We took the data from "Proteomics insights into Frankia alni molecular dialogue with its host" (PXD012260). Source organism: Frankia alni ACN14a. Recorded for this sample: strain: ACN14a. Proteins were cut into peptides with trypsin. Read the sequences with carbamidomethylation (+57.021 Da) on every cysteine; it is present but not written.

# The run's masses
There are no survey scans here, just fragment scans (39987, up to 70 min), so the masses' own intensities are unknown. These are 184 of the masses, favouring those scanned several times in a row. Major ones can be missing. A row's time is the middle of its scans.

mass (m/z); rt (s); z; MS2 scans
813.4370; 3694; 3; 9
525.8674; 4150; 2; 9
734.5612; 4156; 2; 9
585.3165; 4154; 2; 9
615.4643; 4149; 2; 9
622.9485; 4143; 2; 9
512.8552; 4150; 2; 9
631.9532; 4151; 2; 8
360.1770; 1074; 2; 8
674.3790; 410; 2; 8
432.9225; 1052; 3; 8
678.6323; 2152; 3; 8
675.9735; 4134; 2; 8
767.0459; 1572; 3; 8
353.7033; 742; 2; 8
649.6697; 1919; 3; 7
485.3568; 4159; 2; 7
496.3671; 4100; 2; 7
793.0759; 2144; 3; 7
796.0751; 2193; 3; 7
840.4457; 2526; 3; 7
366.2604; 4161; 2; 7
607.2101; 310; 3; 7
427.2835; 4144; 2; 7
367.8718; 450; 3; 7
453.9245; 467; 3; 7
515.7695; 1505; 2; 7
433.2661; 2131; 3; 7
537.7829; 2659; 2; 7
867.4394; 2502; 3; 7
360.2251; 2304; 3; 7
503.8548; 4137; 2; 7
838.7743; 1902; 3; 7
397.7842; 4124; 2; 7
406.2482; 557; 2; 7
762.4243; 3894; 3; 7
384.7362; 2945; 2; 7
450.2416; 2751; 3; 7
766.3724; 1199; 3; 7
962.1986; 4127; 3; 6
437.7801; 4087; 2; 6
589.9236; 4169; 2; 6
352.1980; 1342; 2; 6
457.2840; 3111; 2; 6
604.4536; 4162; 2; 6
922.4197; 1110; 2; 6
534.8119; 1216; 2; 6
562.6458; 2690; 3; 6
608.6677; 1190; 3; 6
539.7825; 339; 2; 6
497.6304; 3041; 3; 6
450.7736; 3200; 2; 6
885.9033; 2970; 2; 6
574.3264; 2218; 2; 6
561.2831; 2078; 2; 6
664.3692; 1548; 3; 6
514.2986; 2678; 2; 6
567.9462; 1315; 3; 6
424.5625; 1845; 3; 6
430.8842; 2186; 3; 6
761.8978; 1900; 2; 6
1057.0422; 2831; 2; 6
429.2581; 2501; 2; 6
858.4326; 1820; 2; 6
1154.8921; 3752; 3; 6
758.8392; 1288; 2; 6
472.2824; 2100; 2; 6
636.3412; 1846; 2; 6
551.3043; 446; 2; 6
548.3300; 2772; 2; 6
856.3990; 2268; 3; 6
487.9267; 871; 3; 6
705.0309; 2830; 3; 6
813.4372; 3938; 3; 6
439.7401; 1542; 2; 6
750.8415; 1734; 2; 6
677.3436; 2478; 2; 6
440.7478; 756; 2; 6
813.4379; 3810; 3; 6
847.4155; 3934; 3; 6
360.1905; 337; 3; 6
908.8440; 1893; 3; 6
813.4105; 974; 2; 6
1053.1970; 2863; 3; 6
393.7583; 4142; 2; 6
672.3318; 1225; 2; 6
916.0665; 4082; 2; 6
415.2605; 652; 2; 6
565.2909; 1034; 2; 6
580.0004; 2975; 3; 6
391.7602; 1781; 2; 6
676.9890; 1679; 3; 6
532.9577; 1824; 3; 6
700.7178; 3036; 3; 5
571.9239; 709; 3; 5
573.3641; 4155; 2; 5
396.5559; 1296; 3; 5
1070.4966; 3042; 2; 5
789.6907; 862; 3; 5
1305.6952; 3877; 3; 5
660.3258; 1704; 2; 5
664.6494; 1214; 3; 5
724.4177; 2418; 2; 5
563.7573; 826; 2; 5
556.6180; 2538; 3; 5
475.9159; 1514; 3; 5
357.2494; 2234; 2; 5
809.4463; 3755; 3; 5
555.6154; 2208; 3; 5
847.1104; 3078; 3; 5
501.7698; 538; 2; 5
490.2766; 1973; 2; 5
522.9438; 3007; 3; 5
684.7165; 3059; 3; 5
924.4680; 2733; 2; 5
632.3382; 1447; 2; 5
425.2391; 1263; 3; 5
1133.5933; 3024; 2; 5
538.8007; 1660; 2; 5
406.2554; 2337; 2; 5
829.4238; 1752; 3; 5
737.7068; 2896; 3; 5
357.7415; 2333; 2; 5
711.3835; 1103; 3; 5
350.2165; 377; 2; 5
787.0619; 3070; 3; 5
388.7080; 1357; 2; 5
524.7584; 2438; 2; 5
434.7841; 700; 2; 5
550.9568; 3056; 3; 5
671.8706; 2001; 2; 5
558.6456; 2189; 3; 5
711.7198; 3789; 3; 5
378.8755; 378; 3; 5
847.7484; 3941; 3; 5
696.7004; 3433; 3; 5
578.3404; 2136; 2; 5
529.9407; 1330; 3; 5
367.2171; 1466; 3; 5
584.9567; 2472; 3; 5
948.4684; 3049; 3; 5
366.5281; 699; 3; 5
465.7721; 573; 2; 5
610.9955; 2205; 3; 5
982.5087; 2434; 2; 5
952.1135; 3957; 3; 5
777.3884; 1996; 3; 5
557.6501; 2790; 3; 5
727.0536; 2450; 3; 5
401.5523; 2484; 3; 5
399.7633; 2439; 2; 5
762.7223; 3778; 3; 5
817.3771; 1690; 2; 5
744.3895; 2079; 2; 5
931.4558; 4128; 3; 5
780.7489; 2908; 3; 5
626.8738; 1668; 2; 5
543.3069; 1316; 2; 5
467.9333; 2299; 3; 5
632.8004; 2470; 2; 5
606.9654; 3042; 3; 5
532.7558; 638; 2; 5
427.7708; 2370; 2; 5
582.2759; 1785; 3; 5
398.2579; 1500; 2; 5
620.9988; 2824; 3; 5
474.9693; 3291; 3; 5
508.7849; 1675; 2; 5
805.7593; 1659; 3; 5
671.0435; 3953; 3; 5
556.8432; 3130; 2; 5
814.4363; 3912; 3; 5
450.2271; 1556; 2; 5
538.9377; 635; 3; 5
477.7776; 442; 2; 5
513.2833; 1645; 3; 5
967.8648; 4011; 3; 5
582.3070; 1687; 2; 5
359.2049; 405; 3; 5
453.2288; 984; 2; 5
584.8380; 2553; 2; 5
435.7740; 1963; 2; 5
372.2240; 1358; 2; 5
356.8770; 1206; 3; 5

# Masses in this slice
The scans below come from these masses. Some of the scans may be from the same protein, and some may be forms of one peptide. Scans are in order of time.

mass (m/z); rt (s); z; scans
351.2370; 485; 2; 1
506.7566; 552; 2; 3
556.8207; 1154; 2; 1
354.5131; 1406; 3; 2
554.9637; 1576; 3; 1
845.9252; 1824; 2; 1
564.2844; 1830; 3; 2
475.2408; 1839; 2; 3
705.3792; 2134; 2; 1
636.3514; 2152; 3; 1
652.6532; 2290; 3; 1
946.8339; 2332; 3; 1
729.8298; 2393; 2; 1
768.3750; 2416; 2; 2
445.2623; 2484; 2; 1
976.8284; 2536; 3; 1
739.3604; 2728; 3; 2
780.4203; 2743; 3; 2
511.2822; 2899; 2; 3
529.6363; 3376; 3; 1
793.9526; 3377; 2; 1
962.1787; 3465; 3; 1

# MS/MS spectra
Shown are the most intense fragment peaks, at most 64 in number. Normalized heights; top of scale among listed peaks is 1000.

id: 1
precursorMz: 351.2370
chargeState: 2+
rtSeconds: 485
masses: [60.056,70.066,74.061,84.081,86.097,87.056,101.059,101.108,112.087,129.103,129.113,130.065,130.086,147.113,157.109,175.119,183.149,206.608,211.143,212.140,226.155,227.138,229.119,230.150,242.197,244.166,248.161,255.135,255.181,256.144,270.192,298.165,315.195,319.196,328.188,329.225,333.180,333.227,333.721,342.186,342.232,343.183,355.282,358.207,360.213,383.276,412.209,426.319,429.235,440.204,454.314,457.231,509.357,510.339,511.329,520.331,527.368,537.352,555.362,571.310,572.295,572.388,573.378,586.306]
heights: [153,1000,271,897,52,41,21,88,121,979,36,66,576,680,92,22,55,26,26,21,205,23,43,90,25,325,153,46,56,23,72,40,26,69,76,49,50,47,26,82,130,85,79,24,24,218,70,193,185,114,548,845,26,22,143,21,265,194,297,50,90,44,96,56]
Rank 1: no confident match

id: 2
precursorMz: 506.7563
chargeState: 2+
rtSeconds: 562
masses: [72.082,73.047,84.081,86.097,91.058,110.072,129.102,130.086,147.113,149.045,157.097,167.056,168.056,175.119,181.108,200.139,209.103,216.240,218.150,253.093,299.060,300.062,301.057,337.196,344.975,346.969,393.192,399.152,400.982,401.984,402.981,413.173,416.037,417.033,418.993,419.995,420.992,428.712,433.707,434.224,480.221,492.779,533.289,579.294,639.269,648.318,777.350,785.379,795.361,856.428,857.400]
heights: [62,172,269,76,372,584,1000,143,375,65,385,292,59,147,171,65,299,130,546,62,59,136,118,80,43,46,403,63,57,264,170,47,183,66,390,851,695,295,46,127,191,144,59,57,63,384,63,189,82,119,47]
Rank 1: GVAHDVSEAK
How sure: secure
Next best: none close
Fragment ions:
147.11,y(1)+
218.15,y(2)+
434.22,y(4)+
533.29,y(5)+
648.32,y(6)+
785.38,y(7)+
393.19,y(7)++
856.43,y(8)+
428.71,y(8)++
157.10,b(2)+
480.22,b(5)+
579.29,b(6)+
795.36,b(8)+
433.71,b(9)++
130.09,y(1)-NH3+
777.35,b(8)-H2O+
129.10,a(2)+
200.14,a(3)+
181.11,int(AH-CO)
209.10,int(AH)
253.09,int(HD)
72.08,V immonium
84.08,K-NH3 immonium
110.07,H immonium

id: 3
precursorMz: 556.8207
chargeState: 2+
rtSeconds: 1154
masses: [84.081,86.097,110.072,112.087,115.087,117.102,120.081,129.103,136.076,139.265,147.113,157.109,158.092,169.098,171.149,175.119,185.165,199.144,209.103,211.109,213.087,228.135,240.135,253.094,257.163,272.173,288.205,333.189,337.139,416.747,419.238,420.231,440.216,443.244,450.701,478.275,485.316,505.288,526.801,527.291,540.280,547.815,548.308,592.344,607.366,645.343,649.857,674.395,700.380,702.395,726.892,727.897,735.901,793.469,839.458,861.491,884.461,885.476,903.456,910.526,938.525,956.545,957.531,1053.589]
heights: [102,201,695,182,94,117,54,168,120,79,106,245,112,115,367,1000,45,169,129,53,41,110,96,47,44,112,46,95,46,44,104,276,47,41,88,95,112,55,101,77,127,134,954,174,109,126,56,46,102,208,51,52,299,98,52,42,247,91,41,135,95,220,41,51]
Rank 1: RYSVPVHVR
How sure: secure
Next best: none close
Fragment ions:
175.12,y(1)+
607.37,y(5)+
793.47,y(7)+
702.40,b(6)+
839.46,b(7)+
420.23,b(7)++
938.53,b(8)+
157.11,y(1)-H2O+
158.09,y(1)-NH3+
257.16,y(2)-NH3+
674.40,a(6)+
910.53,a(8)+
547.82,p-H2O++
548.31,p-NH3++
110.07,H immonium
112.09,R-NH3 immonium
136.08,Y immonium

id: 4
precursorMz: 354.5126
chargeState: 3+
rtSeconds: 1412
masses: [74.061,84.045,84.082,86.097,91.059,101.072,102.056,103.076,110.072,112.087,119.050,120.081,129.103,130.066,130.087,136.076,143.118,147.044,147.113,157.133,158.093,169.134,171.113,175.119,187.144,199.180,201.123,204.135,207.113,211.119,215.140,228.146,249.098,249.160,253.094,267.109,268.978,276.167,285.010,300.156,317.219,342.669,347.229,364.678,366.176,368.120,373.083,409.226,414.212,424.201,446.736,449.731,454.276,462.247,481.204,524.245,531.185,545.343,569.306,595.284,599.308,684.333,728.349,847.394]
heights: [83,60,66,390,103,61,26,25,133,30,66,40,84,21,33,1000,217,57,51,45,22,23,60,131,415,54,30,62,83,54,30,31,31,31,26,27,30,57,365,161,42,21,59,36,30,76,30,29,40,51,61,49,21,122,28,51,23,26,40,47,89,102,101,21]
Rank 1: TLYDDHIGK
How sure: secure
Next best: none close
Fragment ions:
147.11,y(1)+
74.06,y(1)++
204.14,y(2)+
317.22,y(3)+
454.28,y(4)+
569.31,y(5)+
684.33,y(6)+
342.67,y(6)++
847.39,y(7)+
424.20,y(7)++
215.14,b(2)+
129.10,y(1)-H2O+
130.09,y(1)-NH3+
187.14,a(2)+
143.12,int(IG-CO)
171.11,int(IG)
253.09,int(DH)
366.18,int(DHI)
368.12,int(DDH)
481.20,int(DDHI)
531.19,int(YDDH)
84.08,K-NH3 immonium
86.10,L/I immonium
110.07,H immonium
136.08,Y immonium

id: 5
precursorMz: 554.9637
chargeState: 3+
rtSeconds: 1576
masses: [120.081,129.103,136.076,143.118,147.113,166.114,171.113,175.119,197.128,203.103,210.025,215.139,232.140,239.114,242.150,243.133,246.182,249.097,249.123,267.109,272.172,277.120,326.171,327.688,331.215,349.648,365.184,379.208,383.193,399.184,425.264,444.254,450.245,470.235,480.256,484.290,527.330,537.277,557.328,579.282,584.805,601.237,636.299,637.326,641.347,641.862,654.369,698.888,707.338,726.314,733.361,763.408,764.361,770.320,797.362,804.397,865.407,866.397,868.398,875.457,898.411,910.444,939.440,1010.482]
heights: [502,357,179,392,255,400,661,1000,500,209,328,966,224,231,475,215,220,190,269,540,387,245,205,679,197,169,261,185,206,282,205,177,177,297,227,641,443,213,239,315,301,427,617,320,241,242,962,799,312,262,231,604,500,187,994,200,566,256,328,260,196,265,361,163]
Rank 1: HENYGPVIVPPERR
How sure: secure
Next best: none close
Fragment ions:
175.12,y(1)+
331.22,y(2)+
166.11,y(2)++
654.37,y(5)+
327.69,y(5)++
641.86,y(11)++
698.89,y(12)++
763.41,y(13)++
267.11,b(2)+
601.24,b(5)+
349.65,b(6)++
797.36,b(7)+
399.18,b(7)++
910.44,b(8)+
249.10,b(2)-H2O+
239.11,a(2)+
480.26,int(PPER)
136.08,Y immonium
Further peaks fit a co-eluting peptide: ELTGAGMSDVK, 2+, precursor 554.27. Ions: y(1)+ 147.11, b(2)+ 243.13, y(2)+ 246.18, y(5)+ 579.28, y(6)+ 636.30, y(7)+ 707.34, y(8)+ 764.36, y(9)+ 865.41

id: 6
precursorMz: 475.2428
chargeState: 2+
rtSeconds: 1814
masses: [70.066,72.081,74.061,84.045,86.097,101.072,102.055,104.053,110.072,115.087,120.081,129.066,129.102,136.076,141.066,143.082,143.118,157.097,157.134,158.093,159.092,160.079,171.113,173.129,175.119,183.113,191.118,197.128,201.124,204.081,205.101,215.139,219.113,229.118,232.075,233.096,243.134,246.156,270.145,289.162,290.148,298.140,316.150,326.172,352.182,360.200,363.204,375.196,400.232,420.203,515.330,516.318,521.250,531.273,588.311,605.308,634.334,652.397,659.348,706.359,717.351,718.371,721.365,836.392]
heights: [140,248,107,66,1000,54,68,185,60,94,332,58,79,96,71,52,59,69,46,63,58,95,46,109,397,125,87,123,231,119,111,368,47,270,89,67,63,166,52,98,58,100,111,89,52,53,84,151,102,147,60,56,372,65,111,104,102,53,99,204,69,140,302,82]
Rank 1: LDSLTMGGR
How sure: secure
Next best: none close
Fragment ions:
175.12,y(1)+
289.16,y(3)+
420.20,y(4)+
521.25,y(5)+
634.33,y(6)+
721.37,y(7)+
836.39,y(8)+
229.12,b(2)+
316.15,b(3)+
158.09,y(1)-NH3+
352.18,y(7)-H2O++
298.14,b(3)-H2O+
201.12,a(2)+
197.13,int(LT-H2O)
205.10,int(TM-CO)
215.14,int(LT)
233.10,int(TM)
74.06,T immonium
86.10,L/I immonium
104.05,M immonium

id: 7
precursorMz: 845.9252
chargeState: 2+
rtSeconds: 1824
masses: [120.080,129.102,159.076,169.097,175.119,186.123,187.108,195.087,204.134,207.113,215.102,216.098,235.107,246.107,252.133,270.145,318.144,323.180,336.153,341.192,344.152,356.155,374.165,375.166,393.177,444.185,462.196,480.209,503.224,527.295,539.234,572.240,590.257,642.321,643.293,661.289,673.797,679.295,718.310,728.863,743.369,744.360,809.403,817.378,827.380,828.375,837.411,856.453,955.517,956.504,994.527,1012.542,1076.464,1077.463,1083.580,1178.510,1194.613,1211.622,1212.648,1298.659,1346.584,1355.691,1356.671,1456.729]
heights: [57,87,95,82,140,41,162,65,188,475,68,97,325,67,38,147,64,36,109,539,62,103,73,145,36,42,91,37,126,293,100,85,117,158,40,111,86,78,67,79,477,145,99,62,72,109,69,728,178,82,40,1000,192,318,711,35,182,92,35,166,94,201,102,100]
Rank 1: SFTGSQAGVITDSVHGK
How sure: secure
Next best: none close
Fragment ions:
204.13,y(2)+
341.19,y(3)+
527.30,y(5)+
642.32,y(6)+
743.37,y(7)+
856.45,y(8)+
955.52,y(9)+
1012.54,y(10)+
1083.58,y(11)+
1298.66,y(13)+
1355.69,y(14)+
1456.73,y(15)+
235.11,b(2)+
336.15,b(3)+
393.18,b(4)+
480.21,b(5)+
744.36,b(15)++
129.10,y(1)-H2O+
186.12,y(2)-H2O+
187.11,y(2)-NH3+
323.18,y(3)-H2O+
994.53,y(10)-H2O+
1194.61,y(12)-NH3+
318.14,b(3)-H2O+
375.17,b(4)-H2O+
462.20,b(5)-H2O+
590.26,b(6)-H2O+
661.29,b(7)-H2O+
718.31,b(8)-H2O+
817.38,b(9)-H2O+
207.11,a(2)+
837.41,p-NH3++
159.08,int(TG)
195.09,int(HG)
216.10,int(SQ)
246.11,int(TGS)
374.17,int(TGSQ)
120.08,F immonium

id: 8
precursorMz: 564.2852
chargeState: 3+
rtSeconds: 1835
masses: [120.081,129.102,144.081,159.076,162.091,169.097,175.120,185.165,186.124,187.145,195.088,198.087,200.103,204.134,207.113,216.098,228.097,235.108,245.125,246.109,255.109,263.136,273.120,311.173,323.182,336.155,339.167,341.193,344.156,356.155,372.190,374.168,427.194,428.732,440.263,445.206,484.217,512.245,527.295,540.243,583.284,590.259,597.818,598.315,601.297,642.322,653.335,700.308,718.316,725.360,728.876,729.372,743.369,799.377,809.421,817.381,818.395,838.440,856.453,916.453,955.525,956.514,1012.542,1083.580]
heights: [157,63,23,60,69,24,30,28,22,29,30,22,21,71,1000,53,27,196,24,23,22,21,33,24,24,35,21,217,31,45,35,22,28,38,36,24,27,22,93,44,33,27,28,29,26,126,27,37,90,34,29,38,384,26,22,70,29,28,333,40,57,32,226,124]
The same neutral mass as scan 7, at another charge and at about the same time. Shared peaks include scan 7's y(3)+, y(5)+, y(6)+, y(7)+, y(8)+, y(9)+, y(10)+ and y(11)+.
Rank 1: SFTGSQAGVITDSVHGK
How sure: secure
Next best: none close
Fragment ions:
204.13,y(2)+
341.19,y(3)+
440.26,y(4)+
527.30,y(5)+
642.32,y(6)+
743.37,y(7)+
372.19,y(7)++
856.45,y(8)+
428.73,y(8)++
955.53,y(9)+
1012.54,y(10)+
1083.58,y(11)+
728.88,y(15)++
235.11,b(2)+
336.16,b(3)+
129.10,y(1)-H2O+
186.12,y(2)-H2O+
323.18,y(3)-H2O+
725.36,y(7)-H2O+
838.44,y(8)-H2O+
590.26,b(6)-H2O+
718.32,b(8)-H2O+
817.38,b(9)-H2O+
207.11,a(2)+
159.08,int(TG)
195.09,int(HG)
198.09,int(SQ-H2O)
200.10,int(QA)
216.10,int(SQ)
228.10,int(TGS-H2O)
246.11,int(TGS)
255.11,int(GSQ-H2O)
273.12,int(GSQ)
344.16,int(GSQA)
374.17,int(TGSQ)
120.08,F immonium
729.37,y(15)++ M+1

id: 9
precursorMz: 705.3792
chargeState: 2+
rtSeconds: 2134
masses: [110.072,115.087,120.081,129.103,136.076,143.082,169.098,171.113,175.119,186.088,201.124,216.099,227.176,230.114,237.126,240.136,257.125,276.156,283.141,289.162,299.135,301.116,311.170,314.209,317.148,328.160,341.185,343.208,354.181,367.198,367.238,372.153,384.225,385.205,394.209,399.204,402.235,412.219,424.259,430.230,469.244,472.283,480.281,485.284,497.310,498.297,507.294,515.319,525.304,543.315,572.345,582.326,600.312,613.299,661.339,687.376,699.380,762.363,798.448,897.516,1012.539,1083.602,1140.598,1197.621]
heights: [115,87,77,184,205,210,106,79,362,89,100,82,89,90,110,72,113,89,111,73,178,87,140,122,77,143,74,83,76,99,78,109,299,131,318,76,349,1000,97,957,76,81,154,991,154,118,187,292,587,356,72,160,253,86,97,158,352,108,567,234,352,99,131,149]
Rank 1: no peptide assigned
Part of the spectrum fits: AAAGGADVVVDPVGGR, 2+, precursor 705.87. Ions: b(2)+ 143.08, y(1)+ 175.12, y(3)+ 289.16, b(5)+ 328.16, y(5)+ 485.28, y(6)+ 600.31, y(7)+ 699.38, y(8)+ 798.45, y(9)+ 897.52, y(10)+ 1012.54, y(12)+ 1140.60, y(13)+ 1197.62

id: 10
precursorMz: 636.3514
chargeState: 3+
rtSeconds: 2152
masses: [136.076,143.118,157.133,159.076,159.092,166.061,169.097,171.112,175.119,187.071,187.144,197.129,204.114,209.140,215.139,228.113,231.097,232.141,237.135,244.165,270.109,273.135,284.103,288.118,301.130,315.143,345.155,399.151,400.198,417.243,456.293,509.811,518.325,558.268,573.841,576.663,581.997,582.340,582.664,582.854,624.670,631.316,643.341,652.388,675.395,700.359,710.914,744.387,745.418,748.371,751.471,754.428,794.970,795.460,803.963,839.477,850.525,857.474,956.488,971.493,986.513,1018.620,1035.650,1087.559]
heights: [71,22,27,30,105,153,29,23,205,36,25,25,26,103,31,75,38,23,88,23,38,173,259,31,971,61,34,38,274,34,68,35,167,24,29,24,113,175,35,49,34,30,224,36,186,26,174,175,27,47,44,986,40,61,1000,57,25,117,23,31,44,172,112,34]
Rank 1: YHVSAWQPAVVGRPAIR
How sure: probable
Next best: none close
Fragment ions:
175.12,y(1)+
456.29,y(4)+
1035.65,y(10)+
518.33,y(10)++
675.40,y(12)++
710.91,y(13)++
754.43,y(14)++
803.96,y(15)++
582.00,y(16)+++
301.13,b(2)+
400.20,b(3)+
558.27,b(5)+
652.39,y(6)-NH3+
850.53,y(8)-NH3+
1018.62,y(10)-NH3+
509.81,y(10)-NH3++
573.84,y(11)-NH3++
745.42,y(14)-H2O++
273.14,a(2)+
143.12,int(AV-CO)
159.08,int(SA)
169.10,int(PA)
171.11,int(AV)
209.14,int(HV-CO)
237.14,int(HV)
315.14,int(WQ)
345.16,int(SAW)
136.08,Y immonium
159.09,W immonium

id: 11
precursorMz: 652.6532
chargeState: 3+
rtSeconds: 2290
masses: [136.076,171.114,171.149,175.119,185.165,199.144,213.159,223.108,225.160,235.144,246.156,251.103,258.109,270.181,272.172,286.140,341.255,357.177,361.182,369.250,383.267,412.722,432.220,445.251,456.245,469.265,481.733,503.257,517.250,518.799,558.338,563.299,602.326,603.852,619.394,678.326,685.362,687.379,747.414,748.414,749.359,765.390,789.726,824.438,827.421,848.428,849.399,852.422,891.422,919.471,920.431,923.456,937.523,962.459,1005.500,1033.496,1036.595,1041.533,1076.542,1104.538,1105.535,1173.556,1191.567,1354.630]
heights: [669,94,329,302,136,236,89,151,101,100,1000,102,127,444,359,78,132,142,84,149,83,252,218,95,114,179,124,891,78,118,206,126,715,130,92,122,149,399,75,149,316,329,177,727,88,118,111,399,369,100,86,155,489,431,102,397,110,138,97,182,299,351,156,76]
Rank 1: LVERDYDAAASYVAADAR
How sure: secure
Next best: none close
Fragment ions:
175.12,y(1)+
246.16,y(2)+
361.18,y(3)+
432.22,y(4)+
503.26,y(5)+
602.33,y(6)+
765.39,y(7)+
852.42,y(8)+
923.46,y(9)+
213.16,b(2)+
891.42,b(7)+
962.46,b(8)+
481.73,b(8)++
1033.50,b(9)+
517.25,b(9)++
1104.54,b(10)+
1191.57,b(11)+
1354.63,b(12)+
1173.56,b(11)-H2O+
185.17,a(2)+
1005.50,a(9)+
1076.54,a(10)+
171.11,int(VA)
223.11,int(SY-CO)
251.10,int(SY)
258.11,int(DAA)
357.18,int(VAAD)
136.08,Y immonium
Further peaks fit a co-eluting peptide: VVADAVADGLM(ox)AR, 2+, precursor 652.34. Ions: b(2)+ 199.14, b(3)+ 270.18, b(5)+ 456.25, y(5)+ 563.30, y(6)+ 678.33, y(7)+ 749.36, y(8)+ 848.43, y(9)+ 919.47, y(11)+ 1105.54

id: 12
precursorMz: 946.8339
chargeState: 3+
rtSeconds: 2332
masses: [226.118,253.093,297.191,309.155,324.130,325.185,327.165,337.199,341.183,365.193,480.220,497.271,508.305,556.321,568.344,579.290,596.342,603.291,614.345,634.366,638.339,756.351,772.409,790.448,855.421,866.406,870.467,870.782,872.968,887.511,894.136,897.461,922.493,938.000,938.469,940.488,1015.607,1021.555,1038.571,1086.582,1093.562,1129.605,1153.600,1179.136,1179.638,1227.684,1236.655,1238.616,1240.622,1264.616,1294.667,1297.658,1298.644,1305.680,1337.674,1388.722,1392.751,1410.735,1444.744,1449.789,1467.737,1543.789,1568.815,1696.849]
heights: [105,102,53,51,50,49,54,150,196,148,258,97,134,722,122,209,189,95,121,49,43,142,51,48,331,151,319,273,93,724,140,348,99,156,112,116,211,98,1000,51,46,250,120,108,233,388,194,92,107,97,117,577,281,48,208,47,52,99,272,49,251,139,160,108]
Rank 1: GVAHDVSEAKVTVVGCPDKPGVAAAVFR isolated at M+2
How sure: secure
Next best: none close
Fragment ions:
634.37,y(6)+
790.45,y(8)+
887.51,y(9)+
1015.61,y(10)+
508.31,y(10)++
1227.68,y(12)+
614.35,y(12)++
1444.74,y(14)+
1543.79,y(15)+
772.41,y(15)++
1021.56,y(20)++
1129.61,y(22)++
1179.14,y(23)++
1236.66,y(24)++
894.14,y(26)+++
365.19,b(4)+
480.22,b(5)+
579.29,b(6)+
866.41,b(9)+
1093.56,b(11)+
1392.75,b(14)+
1449.79,b(15)+
638.34,b(13)-H2O++
337.20,a(4)+
940.49,p-NH3+++
324.13,int(AHD)
325.19,int(PGVA)
341.18,int(PDK)
1179.64,y(23)++ M+1

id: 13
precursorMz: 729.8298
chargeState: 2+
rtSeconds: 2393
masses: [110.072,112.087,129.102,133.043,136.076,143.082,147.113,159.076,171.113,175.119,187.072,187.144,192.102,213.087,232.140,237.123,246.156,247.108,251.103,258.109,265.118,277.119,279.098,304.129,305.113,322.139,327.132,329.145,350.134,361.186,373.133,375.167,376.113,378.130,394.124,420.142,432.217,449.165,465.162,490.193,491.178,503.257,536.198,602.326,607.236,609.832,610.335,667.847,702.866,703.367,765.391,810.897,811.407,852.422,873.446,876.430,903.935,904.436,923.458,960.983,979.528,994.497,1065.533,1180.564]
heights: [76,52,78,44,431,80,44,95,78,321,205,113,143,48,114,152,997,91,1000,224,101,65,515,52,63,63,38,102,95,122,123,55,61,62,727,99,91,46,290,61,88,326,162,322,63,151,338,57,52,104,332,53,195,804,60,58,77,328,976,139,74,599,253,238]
Relative to scan 11, this peptide measures about 497.29 Da lighter. The peaks in common include that scan's y(2)+, y(3)+, y(4)+, y(5)+, y(6)+, y(7)+, y(8)+ and y(9)+. Moved by the same mass: scan 11's b(7)+ to 394.12 (b(3)+ here), b(8)+ to 465.16 (b(4)+ here), b(9)+ to 536.20 (b(5)+ here), b(10)+ to 607.24 (b(6)+ here).
Rank 1: DYDAAASYVAADAR
How sure: secure
Next best: none close
Fragment ions:
175.12,y(1)+
246.16,y(2)+
361.19,y(3)+
432.22,y(4)+
503.26,y(5)+
602.33,y(6)+
765.39,y(7)+
852.42,y(8)+
923.46,y(9)+
994.50,y(10)+
1065.53,y(11)+
1180.56,y(12)+
279.10,b(2)+
394.12,b(3)+
465.16,b(4)+
536.20,b(5)+
607.24,b(6)+
376.11,b(3)-H2O+
251.10,a(2)+
143.08,int(AA)
159.08,int(AS)
171.11,int(VA)
187.07,int(DA)
258.11,int(DAA)
304.13,int(ASY-H2O)
322.14,int(ASY)
329.15,int(DAAA)
350.13,int(YDA)
112.09,R-NH3 immonium
136.08,Y immonium

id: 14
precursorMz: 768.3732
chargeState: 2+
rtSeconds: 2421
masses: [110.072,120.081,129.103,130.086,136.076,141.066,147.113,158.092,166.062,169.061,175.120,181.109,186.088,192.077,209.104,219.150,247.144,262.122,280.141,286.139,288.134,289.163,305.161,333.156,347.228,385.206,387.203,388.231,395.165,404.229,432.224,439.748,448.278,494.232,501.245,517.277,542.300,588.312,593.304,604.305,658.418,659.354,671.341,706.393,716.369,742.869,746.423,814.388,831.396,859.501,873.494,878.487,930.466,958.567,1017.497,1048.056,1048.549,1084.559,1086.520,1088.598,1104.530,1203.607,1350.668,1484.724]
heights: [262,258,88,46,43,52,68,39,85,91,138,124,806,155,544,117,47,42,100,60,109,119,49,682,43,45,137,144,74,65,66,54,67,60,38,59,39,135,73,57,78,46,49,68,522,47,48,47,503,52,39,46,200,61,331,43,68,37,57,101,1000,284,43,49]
Rank 1: ANFVSSVDGAAEVGGR
How sure: secure
Next best: none close
Fragment ions:
175.12,y(1)+
289.16,y(3)+
388.23,y(4)+
517.28,y(5)+
588.31,y(6)+
659.35,y(7)+
716.37,y(8)+
831.40,y(9)+
930.47,y(10)+
1017.50,y(11)+
1104.53,y(12)+
1203.61,y(13)+
1350.67,y(14)+
186.09,b(2)+
333.16,b(3)+
432.22,b(4)+
1086.52,y(12)-H2O+
169.06,b(2)-NH3+
501.25,b(5)-H2O+
158.09,a(2)+
305.16,a(3)+
404.23,a(4)+
219.15,int(FV-CO)
247.14,int(FV)
262.12,int(NF)
286.14,int(EVG)
120.08,F immonium

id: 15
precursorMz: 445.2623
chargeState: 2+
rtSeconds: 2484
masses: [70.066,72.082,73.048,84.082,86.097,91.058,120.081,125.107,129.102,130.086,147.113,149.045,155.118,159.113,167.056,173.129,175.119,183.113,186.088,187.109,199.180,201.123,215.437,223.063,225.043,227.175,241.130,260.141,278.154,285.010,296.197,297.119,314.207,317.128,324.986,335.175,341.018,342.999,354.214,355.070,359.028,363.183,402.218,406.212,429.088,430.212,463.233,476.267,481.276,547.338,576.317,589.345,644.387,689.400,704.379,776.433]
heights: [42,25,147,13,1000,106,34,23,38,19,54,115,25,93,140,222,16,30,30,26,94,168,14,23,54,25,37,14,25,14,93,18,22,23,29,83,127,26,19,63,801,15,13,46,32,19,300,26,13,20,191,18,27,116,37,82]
Rank 1: LSLIGAGMK
How sure: secure
Next best: none close
Fragment ions:
147.11,y(1)+
278.15,y(2)+
335.18,y(3)+
406.21,y(4)+
463.23,y(5)+
576.32,y(6)+
689.40,y(7)+
776.43,y(8)+
201.12,b(2)+
314.21,b(3)+
129.10,y(1)-H2O+
130.09,y(1)-NH3+
260.14,y(2)-H2O+
183.11,b(2)-H2O+
296.20,b(3)-H2O+
173.13,a(2)+
186.09,int(GAG)
199.18,int(LI-CO)
227.18,int(LI)
317.13,int(GAGM)
84.08,K-NH3 immonium
86.10,L/I immonium

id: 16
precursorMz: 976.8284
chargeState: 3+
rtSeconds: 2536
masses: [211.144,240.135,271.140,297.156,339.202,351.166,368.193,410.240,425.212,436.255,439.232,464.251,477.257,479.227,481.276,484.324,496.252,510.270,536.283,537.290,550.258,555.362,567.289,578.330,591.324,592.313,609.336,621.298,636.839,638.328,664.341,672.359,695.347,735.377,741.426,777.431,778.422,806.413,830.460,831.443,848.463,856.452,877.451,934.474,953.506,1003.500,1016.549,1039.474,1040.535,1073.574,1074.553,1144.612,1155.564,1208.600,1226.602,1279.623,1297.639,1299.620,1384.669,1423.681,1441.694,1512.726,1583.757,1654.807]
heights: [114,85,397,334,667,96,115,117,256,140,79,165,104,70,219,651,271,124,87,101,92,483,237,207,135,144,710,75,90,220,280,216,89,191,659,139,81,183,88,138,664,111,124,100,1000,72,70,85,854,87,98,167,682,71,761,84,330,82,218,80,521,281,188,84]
Rank 1: unidentified

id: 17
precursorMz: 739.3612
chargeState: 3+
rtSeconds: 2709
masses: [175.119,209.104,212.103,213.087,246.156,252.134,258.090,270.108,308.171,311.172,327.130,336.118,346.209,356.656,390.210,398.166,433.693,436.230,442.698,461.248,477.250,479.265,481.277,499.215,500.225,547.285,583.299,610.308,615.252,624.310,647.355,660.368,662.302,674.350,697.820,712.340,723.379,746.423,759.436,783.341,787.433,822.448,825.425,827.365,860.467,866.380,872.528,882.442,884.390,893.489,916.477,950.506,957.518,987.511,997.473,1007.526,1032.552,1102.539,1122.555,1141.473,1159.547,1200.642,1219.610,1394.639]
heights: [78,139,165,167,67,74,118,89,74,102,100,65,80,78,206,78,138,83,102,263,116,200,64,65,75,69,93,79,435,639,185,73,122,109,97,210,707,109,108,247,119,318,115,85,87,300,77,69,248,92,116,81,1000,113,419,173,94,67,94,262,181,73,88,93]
Rank 1: AVHGAFELGDPDGGAVVYAGTGR
How sure: secure
Next best: none close
Fragment ions:
175.12,y(1)+
390.21,y(4)+
461.25,y(5)+
624.31,y(6)+
723.38,y(7)+
822.45,y(8)+
893.49,y(9)+
950.51,y(10)+
1007.53,y(11)+
1122.56,y(12)+
1219.61,y(13)+
610.31,y(13)++
308.17,b(3)+
436.23,b(5)+
583.30,b(6)+
712.34,b(7)+
825.43,b(8)+
882.44,b(9)+
997.47,b(10)+
662.30,b(14)++
1394.64,b(15)+
697.82,b(15)++
213.09,int(DP)
270.11,int(GDP)
327.13,int(PDGG)
398.17,int(PDGGA)
Further peaks fit a co-eluting peptide: AHGAYDPATMGSVPNVGLMAQK, 3+, precursor 739.03. Ions: b(2)+ 209.10, y(3)+ 346.21, y(4)+ 477.25, b(5)+ 500.23, b(6)+ 615.25, y(6)+ 647.36, y(7)+ 746.42, b(8)+ 783.34, y(8)+ 860.47, b(9)+ 884.39, y(9)+ 957.52, y(12)+ 1200.64

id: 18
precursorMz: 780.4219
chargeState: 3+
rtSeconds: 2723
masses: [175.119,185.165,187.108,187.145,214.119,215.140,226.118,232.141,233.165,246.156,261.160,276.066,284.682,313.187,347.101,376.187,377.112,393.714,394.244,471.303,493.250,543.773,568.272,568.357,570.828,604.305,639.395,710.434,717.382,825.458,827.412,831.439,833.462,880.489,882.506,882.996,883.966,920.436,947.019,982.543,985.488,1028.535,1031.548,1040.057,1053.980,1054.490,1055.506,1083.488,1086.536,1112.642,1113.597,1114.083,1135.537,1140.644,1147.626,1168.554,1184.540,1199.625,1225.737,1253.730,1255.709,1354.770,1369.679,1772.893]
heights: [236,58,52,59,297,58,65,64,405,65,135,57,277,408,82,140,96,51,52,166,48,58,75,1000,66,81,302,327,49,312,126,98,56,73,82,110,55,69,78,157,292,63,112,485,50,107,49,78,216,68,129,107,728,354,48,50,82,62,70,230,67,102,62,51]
Rank 1: LFDAEVRPIVLTCDAAPPAKR
How sure: secure
Next best: none close
Fragment ions:
175.12,y(1)+
471.30,y(4)+
568.36,y(5)+
284.68,y(5)++
639.40,y(6)+
710.43,y(7)+
825.46,y(8)+
985.49,y(9)+
493.25,y(9)++
1086.54,y(10)+
543.77,y(10)++
1199.63,y(11)+
882.51,y(16)++
947.02,y(17)++
982.54,y(18)++
1040.06,y(19)++
1113.60,y(20)++
261.16,b(2)+
376.19,b(3)+
831.44,b(7)+
1140.64,b(10)+
570.83,b(10)++
1253.73,b(11)+
1354.77,b(12)+
1031.55,y(19)-NH3++
233.17,a(2)+
1112.64,a(10)+
1225.74,a(11)+
187.15,int(LT-CO)
215.14,int(LT)
276.07,int(CD)
347.10,int(CDA)
377.11,int(TCD)
394.24,int(PPAK)

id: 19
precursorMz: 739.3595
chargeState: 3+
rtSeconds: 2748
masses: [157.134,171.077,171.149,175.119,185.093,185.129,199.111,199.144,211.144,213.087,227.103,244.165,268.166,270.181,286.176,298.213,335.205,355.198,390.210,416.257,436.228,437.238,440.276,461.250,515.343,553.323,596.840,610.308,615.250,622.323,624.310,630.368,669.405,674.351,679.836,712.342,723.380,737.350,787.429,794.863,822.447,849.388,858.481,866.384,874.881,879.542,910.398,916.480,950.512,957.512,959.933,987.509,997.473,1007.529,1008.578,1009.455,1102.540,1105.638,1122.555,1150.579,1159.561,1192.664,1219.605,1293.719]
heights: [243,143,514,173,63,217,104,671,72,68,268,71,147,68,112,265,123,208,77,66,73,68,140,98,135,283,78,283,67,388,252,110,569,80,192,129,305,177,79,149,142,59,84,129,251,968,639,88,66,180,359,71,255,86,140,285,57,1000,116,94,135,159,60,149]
The same precursor as scan 17. Shared peaks include scan 17's y(6)+, y(7)+, y(8)+, y(10)+, y(11)+, y(12)+, y(13)+ and y(13)++.
Rank 1: AVHGAFELGDPDGGAVVYAGTGR
How sure: secure
Next best: none close
Fragment ions:
175.12,y(1)+
390.21,y(4)+
461.25,y(5)+
624.31,y(6)+
723.38,y(7)+
822.45,y(8)+
950.51,y(10)+
1007.53,y(11)+
1122.56,y(12)+
1219.61,y(13)+
610.31,y(13)++
436.23,b(5)+
712.34,b(7)+
997.47,b(10)+
Further peaks fit a co-eluting peptide: AITSPEPLPGVAAVR, 2+, precursor 739.42. Ions: b(2)+ 185.13, b(3)+ 286.18, y(7)+ 669.41, y(9)+ 879.54, y(10)+ 1008.58, y(11)+ 1105.64, y(12)+ 1192.66, y(13)+ 1293.72

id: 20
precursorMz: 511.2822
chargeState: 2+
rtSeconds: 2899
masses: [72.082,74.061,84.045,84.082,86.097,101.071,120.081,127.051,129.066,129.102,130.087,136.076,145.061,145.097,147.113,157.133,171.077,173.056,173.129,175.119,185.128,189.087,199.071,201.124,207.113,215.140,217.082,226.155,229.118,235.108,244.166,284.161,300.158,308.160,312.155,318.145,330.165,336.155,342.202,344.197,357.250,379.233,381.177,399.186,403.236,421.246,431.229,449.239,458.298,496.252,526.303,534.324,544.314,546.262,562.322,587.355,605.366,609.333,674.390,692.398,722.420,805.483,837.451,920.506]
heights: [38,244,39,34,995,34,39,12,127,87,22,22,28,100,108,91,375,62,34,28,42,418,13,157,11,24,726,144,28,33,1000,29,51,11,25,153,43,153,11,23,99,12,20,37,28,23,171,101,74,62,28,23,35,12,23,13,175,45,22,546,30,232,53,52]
Rank 1: TDISFTLPK
How sure: secure
Next best: none close
Fragment ions:
147.11,y(1)+
244.17,y(2)+
357.25,y(3)+
458.30,y(4)+
605.37,y(5)+
692.40,y(6)+
805.48,y(7)+
920.51,y(8)+
217.08,b(2)+
330.17,b(3)+
129.10,y(1)-H2O+
130.09,y(1)-NH3+
226.16,y(2)-H2O+
587.36,y(5)-H2O+
674.39,y(6)-H2O+
199.07,b(2)-H2O+
312.16,b(3)-H2O+
399.19,b(4)-H2O+
546.26,b(5)-H2O+
74.06,a(1)+
189.09,a(2)+
173.13,int(IS-CO)
201.12,int(IS)
207.11,int(SF-CO)
215.14,int(TL)
229.12,int(DI)
235.11,int(SF)
318.15,int(SFT-H2O)
336.16,int(SFT)
449.24,int(ISFT)
84.08,K-NH3 immonium
86.10,L/I immonium
120.08,F immonium
Further peaks fit a co-eluting peptide: ALDLLYTGR, 2+, precursor 511.29. Ions: y(1)+ 175.12, b(2)+ 185.13, b(3)+ 300.16, y(4)+ 496.25, y(5)+ 609.33, y(6)+ 722.42, y(7)+ 837.45

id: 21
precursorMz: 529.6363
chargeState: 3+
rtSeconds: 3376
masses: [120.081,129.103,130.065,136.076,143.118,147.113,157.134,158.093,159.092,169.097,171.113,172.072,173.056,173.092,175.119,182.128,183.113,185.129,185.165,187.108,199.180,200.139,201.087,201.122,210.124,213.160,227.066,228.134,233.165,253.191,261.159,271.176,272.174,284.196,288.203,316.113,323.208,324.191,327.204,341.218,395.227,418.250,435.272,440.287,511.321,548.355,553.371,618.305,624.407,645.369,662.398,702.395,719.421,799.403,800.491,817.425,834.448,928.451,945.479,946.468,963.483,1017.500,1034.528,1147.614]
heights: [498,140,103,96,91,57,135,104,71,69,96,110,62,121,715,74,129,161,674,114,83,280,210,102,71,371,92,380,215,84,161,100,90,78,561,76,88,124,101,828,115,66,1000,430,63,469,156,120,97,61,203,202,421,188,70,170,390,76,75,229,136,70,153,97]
Rank 1: LVQVLAEDGNLFLR
How sure: secure
Next best: none close
Fragment ions:
175.12,y(1)+
288.20,y(2)+
435.27,y(3)+
548.36,y(4)+
662.40,y(5)+
719.42,y(6)+
834.45,y(7)+
963.48,y(8)+
1034.53,y(9)+
1147.61,y(10)+
213.16,b(2)+
341.22,b(3)+
440.29,b(4)+
553.37,b(5)+
624.41,b(6)+
158.09,y(1)-NH3+
271.18,y(2)-NH3+
418.25,y(3)-NH3+
645.37,y(5)-NH3+
702.40,y(6)-NH3+
817.43,y(7)-NH3+
945.48,y(8)-H2O+
946.47,y(8)-NH3+
1017.50,y(9)-NH3+
323.21,b(3)-H2O+
324.19,b(3)-NH3+
185.17,a(2)+
157.13,int(LA-CO)
172.07,int(GN)
173.06,int(DG)
173.09,int(AE-CO)
185.13,int(LA)
200.14,int(VQ-CO)
201.09,int(AE)
228.13,int(VQ)
233.17,int(LF-CO)
261.16,int(LF)
284.20,int(VLA)
316.11,int(AED)
327.20,int(VQV)
120.08,F immonium

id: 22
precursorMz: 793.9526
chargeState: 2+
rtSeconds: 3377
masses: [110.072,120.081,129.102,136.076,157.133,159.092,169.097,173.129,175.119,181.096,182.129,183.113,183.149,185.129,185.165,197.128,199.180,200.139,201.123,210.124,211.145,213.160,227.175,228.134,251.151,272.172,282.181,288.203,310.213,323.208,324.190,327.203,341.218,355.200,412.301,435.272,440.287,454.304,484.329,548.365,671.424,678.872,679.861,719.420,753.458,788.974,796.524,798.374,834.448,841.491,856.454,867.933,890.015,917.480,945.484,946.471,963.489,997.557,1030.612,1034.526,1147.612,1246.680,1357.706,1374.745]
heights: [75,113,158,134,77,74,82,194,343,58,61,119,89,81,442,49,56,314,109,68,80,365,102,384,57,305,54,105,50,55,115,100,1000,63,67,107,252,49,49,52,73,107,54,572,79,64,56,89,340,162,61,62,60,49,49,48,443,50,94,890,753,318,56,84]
Same neutral mass as scan 21, in a different charge state and at about the same time. The peaks in common include that scan's y(1)+, y(2)+, y(3)+, y(6)+, y(7)+, y(8)+, y(9)+ and y(10)+.
Rank 1: LVQVLAEDGNLFLR
How sure: secure
Next best: none close
Fragment ions:
175.12,y(1)+
288.20,y(2)+
435.27,y(3)+
719.42,y(6)+
834.45,y(7)+
963.49,y(8)+
1034.53,y(9)+
1147.61,y(10)+
1246.68,y(11)+
1374.75,y(12)+
213.16,b(2)+
341.22,b(3)+
440.29,b(4)+
753.46,b(7)+
945.48,y(8)-H2O+
946.47,y(8)-NH3+
1357.71,y(12)-NH3+
678.87,y(12)-H2O++
323.21,b(3)-H2O+
324.19,b(3)-NH3+
185.17,a(2)+
157.13,int(LA-CO)
185.13,int(LA)
200.14,int(VQ-CO)
228.13,int(VQ)
327.20,int(VQV)
120.08,F immonium

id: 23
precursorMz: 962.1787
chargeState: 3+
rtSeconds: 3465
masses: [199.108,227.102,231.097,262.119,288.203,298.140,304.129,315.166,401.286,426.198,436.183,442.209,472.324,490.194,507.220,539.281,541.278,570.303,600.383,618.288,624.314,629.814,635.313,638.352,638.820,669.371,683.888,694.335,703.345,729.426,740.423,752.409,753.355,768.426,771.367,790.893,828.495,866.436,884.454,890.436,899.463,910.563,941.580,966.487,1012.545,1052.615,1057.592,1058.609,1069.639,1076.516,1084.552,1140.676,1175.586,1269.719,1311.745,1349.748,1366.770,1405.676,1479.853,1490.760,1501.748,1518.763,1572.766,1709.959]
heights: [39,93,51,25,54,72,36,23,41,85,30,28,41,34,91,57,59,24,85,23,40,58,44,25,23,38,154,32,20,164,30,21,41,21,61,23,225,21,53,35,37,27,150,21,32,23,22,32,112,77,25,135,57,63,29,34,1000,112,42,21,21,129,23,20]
Rank 1: SSFNAKPGTWVTEIPEAQLVEQAIIR
How sure: secure
Next best: none close
Fragment ions:
288.20,y(2)+
401.29,y(3)+
472.32,y(4)+
600.38,y(5)+
729.43,y(6)+
828.50,y(7)+
941.58,y(8)+
1069.64,y(9)+
1140.68,y(10)+
1269.72,y(11)+
1366.77,y(12)+
683.89,y(12)++
1479.85,y(13)+
1709.96,y(15)+
436.18,b(4)+
507.22,b(5)+
635.31,b(6)+
890.44,b(9)+
1076.52,b(10)+
1175.59,b(11)+
638.82,b(12)++
1405.68,b(13)+
703.35,b(13)++
1518.76,b(14)+
1052.62,y(9)-NH3+
1349.75,y(12)-NH3+
304.13,b(3)-H2O+
490.19,b(5)-NH3+
618.29,b(6)-NH3+
629.81,b(12)-H2O++
694.34,b(13)-H2O++
1490.76,a(14)+
199.11,int(PE-CO)
227.10,int(PE)
231.10,int(TE)
262.12,int(FN)
298.14,int(PEA)
426.20,int(PEAQ)
442.21,int(PGTW)
539.28,int(PEAQL)
541.28,int(PGTWV)
638.35,int(PEAQLV)

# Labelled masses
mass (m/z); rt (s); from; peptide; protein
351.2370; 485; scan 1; unlabelled; -
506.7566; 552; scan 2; GVAHDVSEAK; ask
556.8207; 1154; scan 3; RYSVPVHVR; ask
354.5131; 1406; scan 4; TLYDDHIGK; ask
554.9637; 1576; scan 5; HENYGPVIVPPERR; ribD
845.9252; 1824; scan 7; SFTGSQAGVITDSVHGK; ask
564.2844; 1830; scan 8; SFTGSQAGVITDSVHGK; ask
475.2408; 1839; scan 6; LDSLTMGGR; Limonene-1,2-epoxide hydrolase (Q0RK85)
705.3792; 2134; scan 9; unlabelled; -
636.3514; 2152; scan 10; YHVSAWQPAVVGRPAIR; Limonene-1,2-epoxide hydrolase (Q0RK85)
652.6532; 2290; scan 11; LVERDYDAAASYVAADAR; Limonene-1,2-epoxide hydrolase (Q0RK85)
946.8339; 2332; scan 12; GVAHDVSEAKVTVVGCPDKPGVAAAVFR isolated at M+2; ask
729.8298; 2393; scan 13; DYDAAASYVAADAR; Limonene-1,2-epoxide hydrolase (Q0RK85)
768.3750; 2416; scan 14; ANFVSSVDGAAEVGGR; ribD
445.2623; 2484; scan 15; LSLIGAGMK; ask
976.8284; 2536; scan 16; unlabelled; -
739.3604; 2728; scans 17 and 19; AVHGAFELGDPDGGAVVYAGTGR; ask
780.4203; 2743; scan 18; LFDAEVRPIVLTCDAAPPAKR; ribD
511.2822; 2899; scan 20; TDISFTLPK; ask
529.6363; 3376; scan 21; LVQVLAEDGNLFLR; ribD
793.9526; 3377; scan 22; LVQVLAEDGNLFLR; ribD
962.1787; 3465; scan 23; SSFNAKPGTWVTEIPEAQLVEQAIIR; ask

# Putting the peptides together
- Scans 2, 3, 4, 7, 8, 12, 15, 17, 19, 20 and 23: 9 peptides of Aspartokinase (ask, Q0RT24). These scans cover residues 94-110, 222-284, 308-316, 338-355 and 400-422 of its 422 residues.
- Scans 5, 14, 18, 21 and 22: 4 peptides of 5-amino-6-(5-phosphoribosylamino)uracil reductase (Riboflavin biosynthesis protein ribD) (ribD, Q0RNX4). These scans cover residues 72-87, 119-132, 161-181 and 266-279 of its 282 residues.
- Scans 6, 10, 11 and 13: 4 peptides of Limonene-1,2-epoxide hydrolase (FRAAL3429, Q0RK85). These scans cover residues 16-50 and 82-90 of its 127 residues.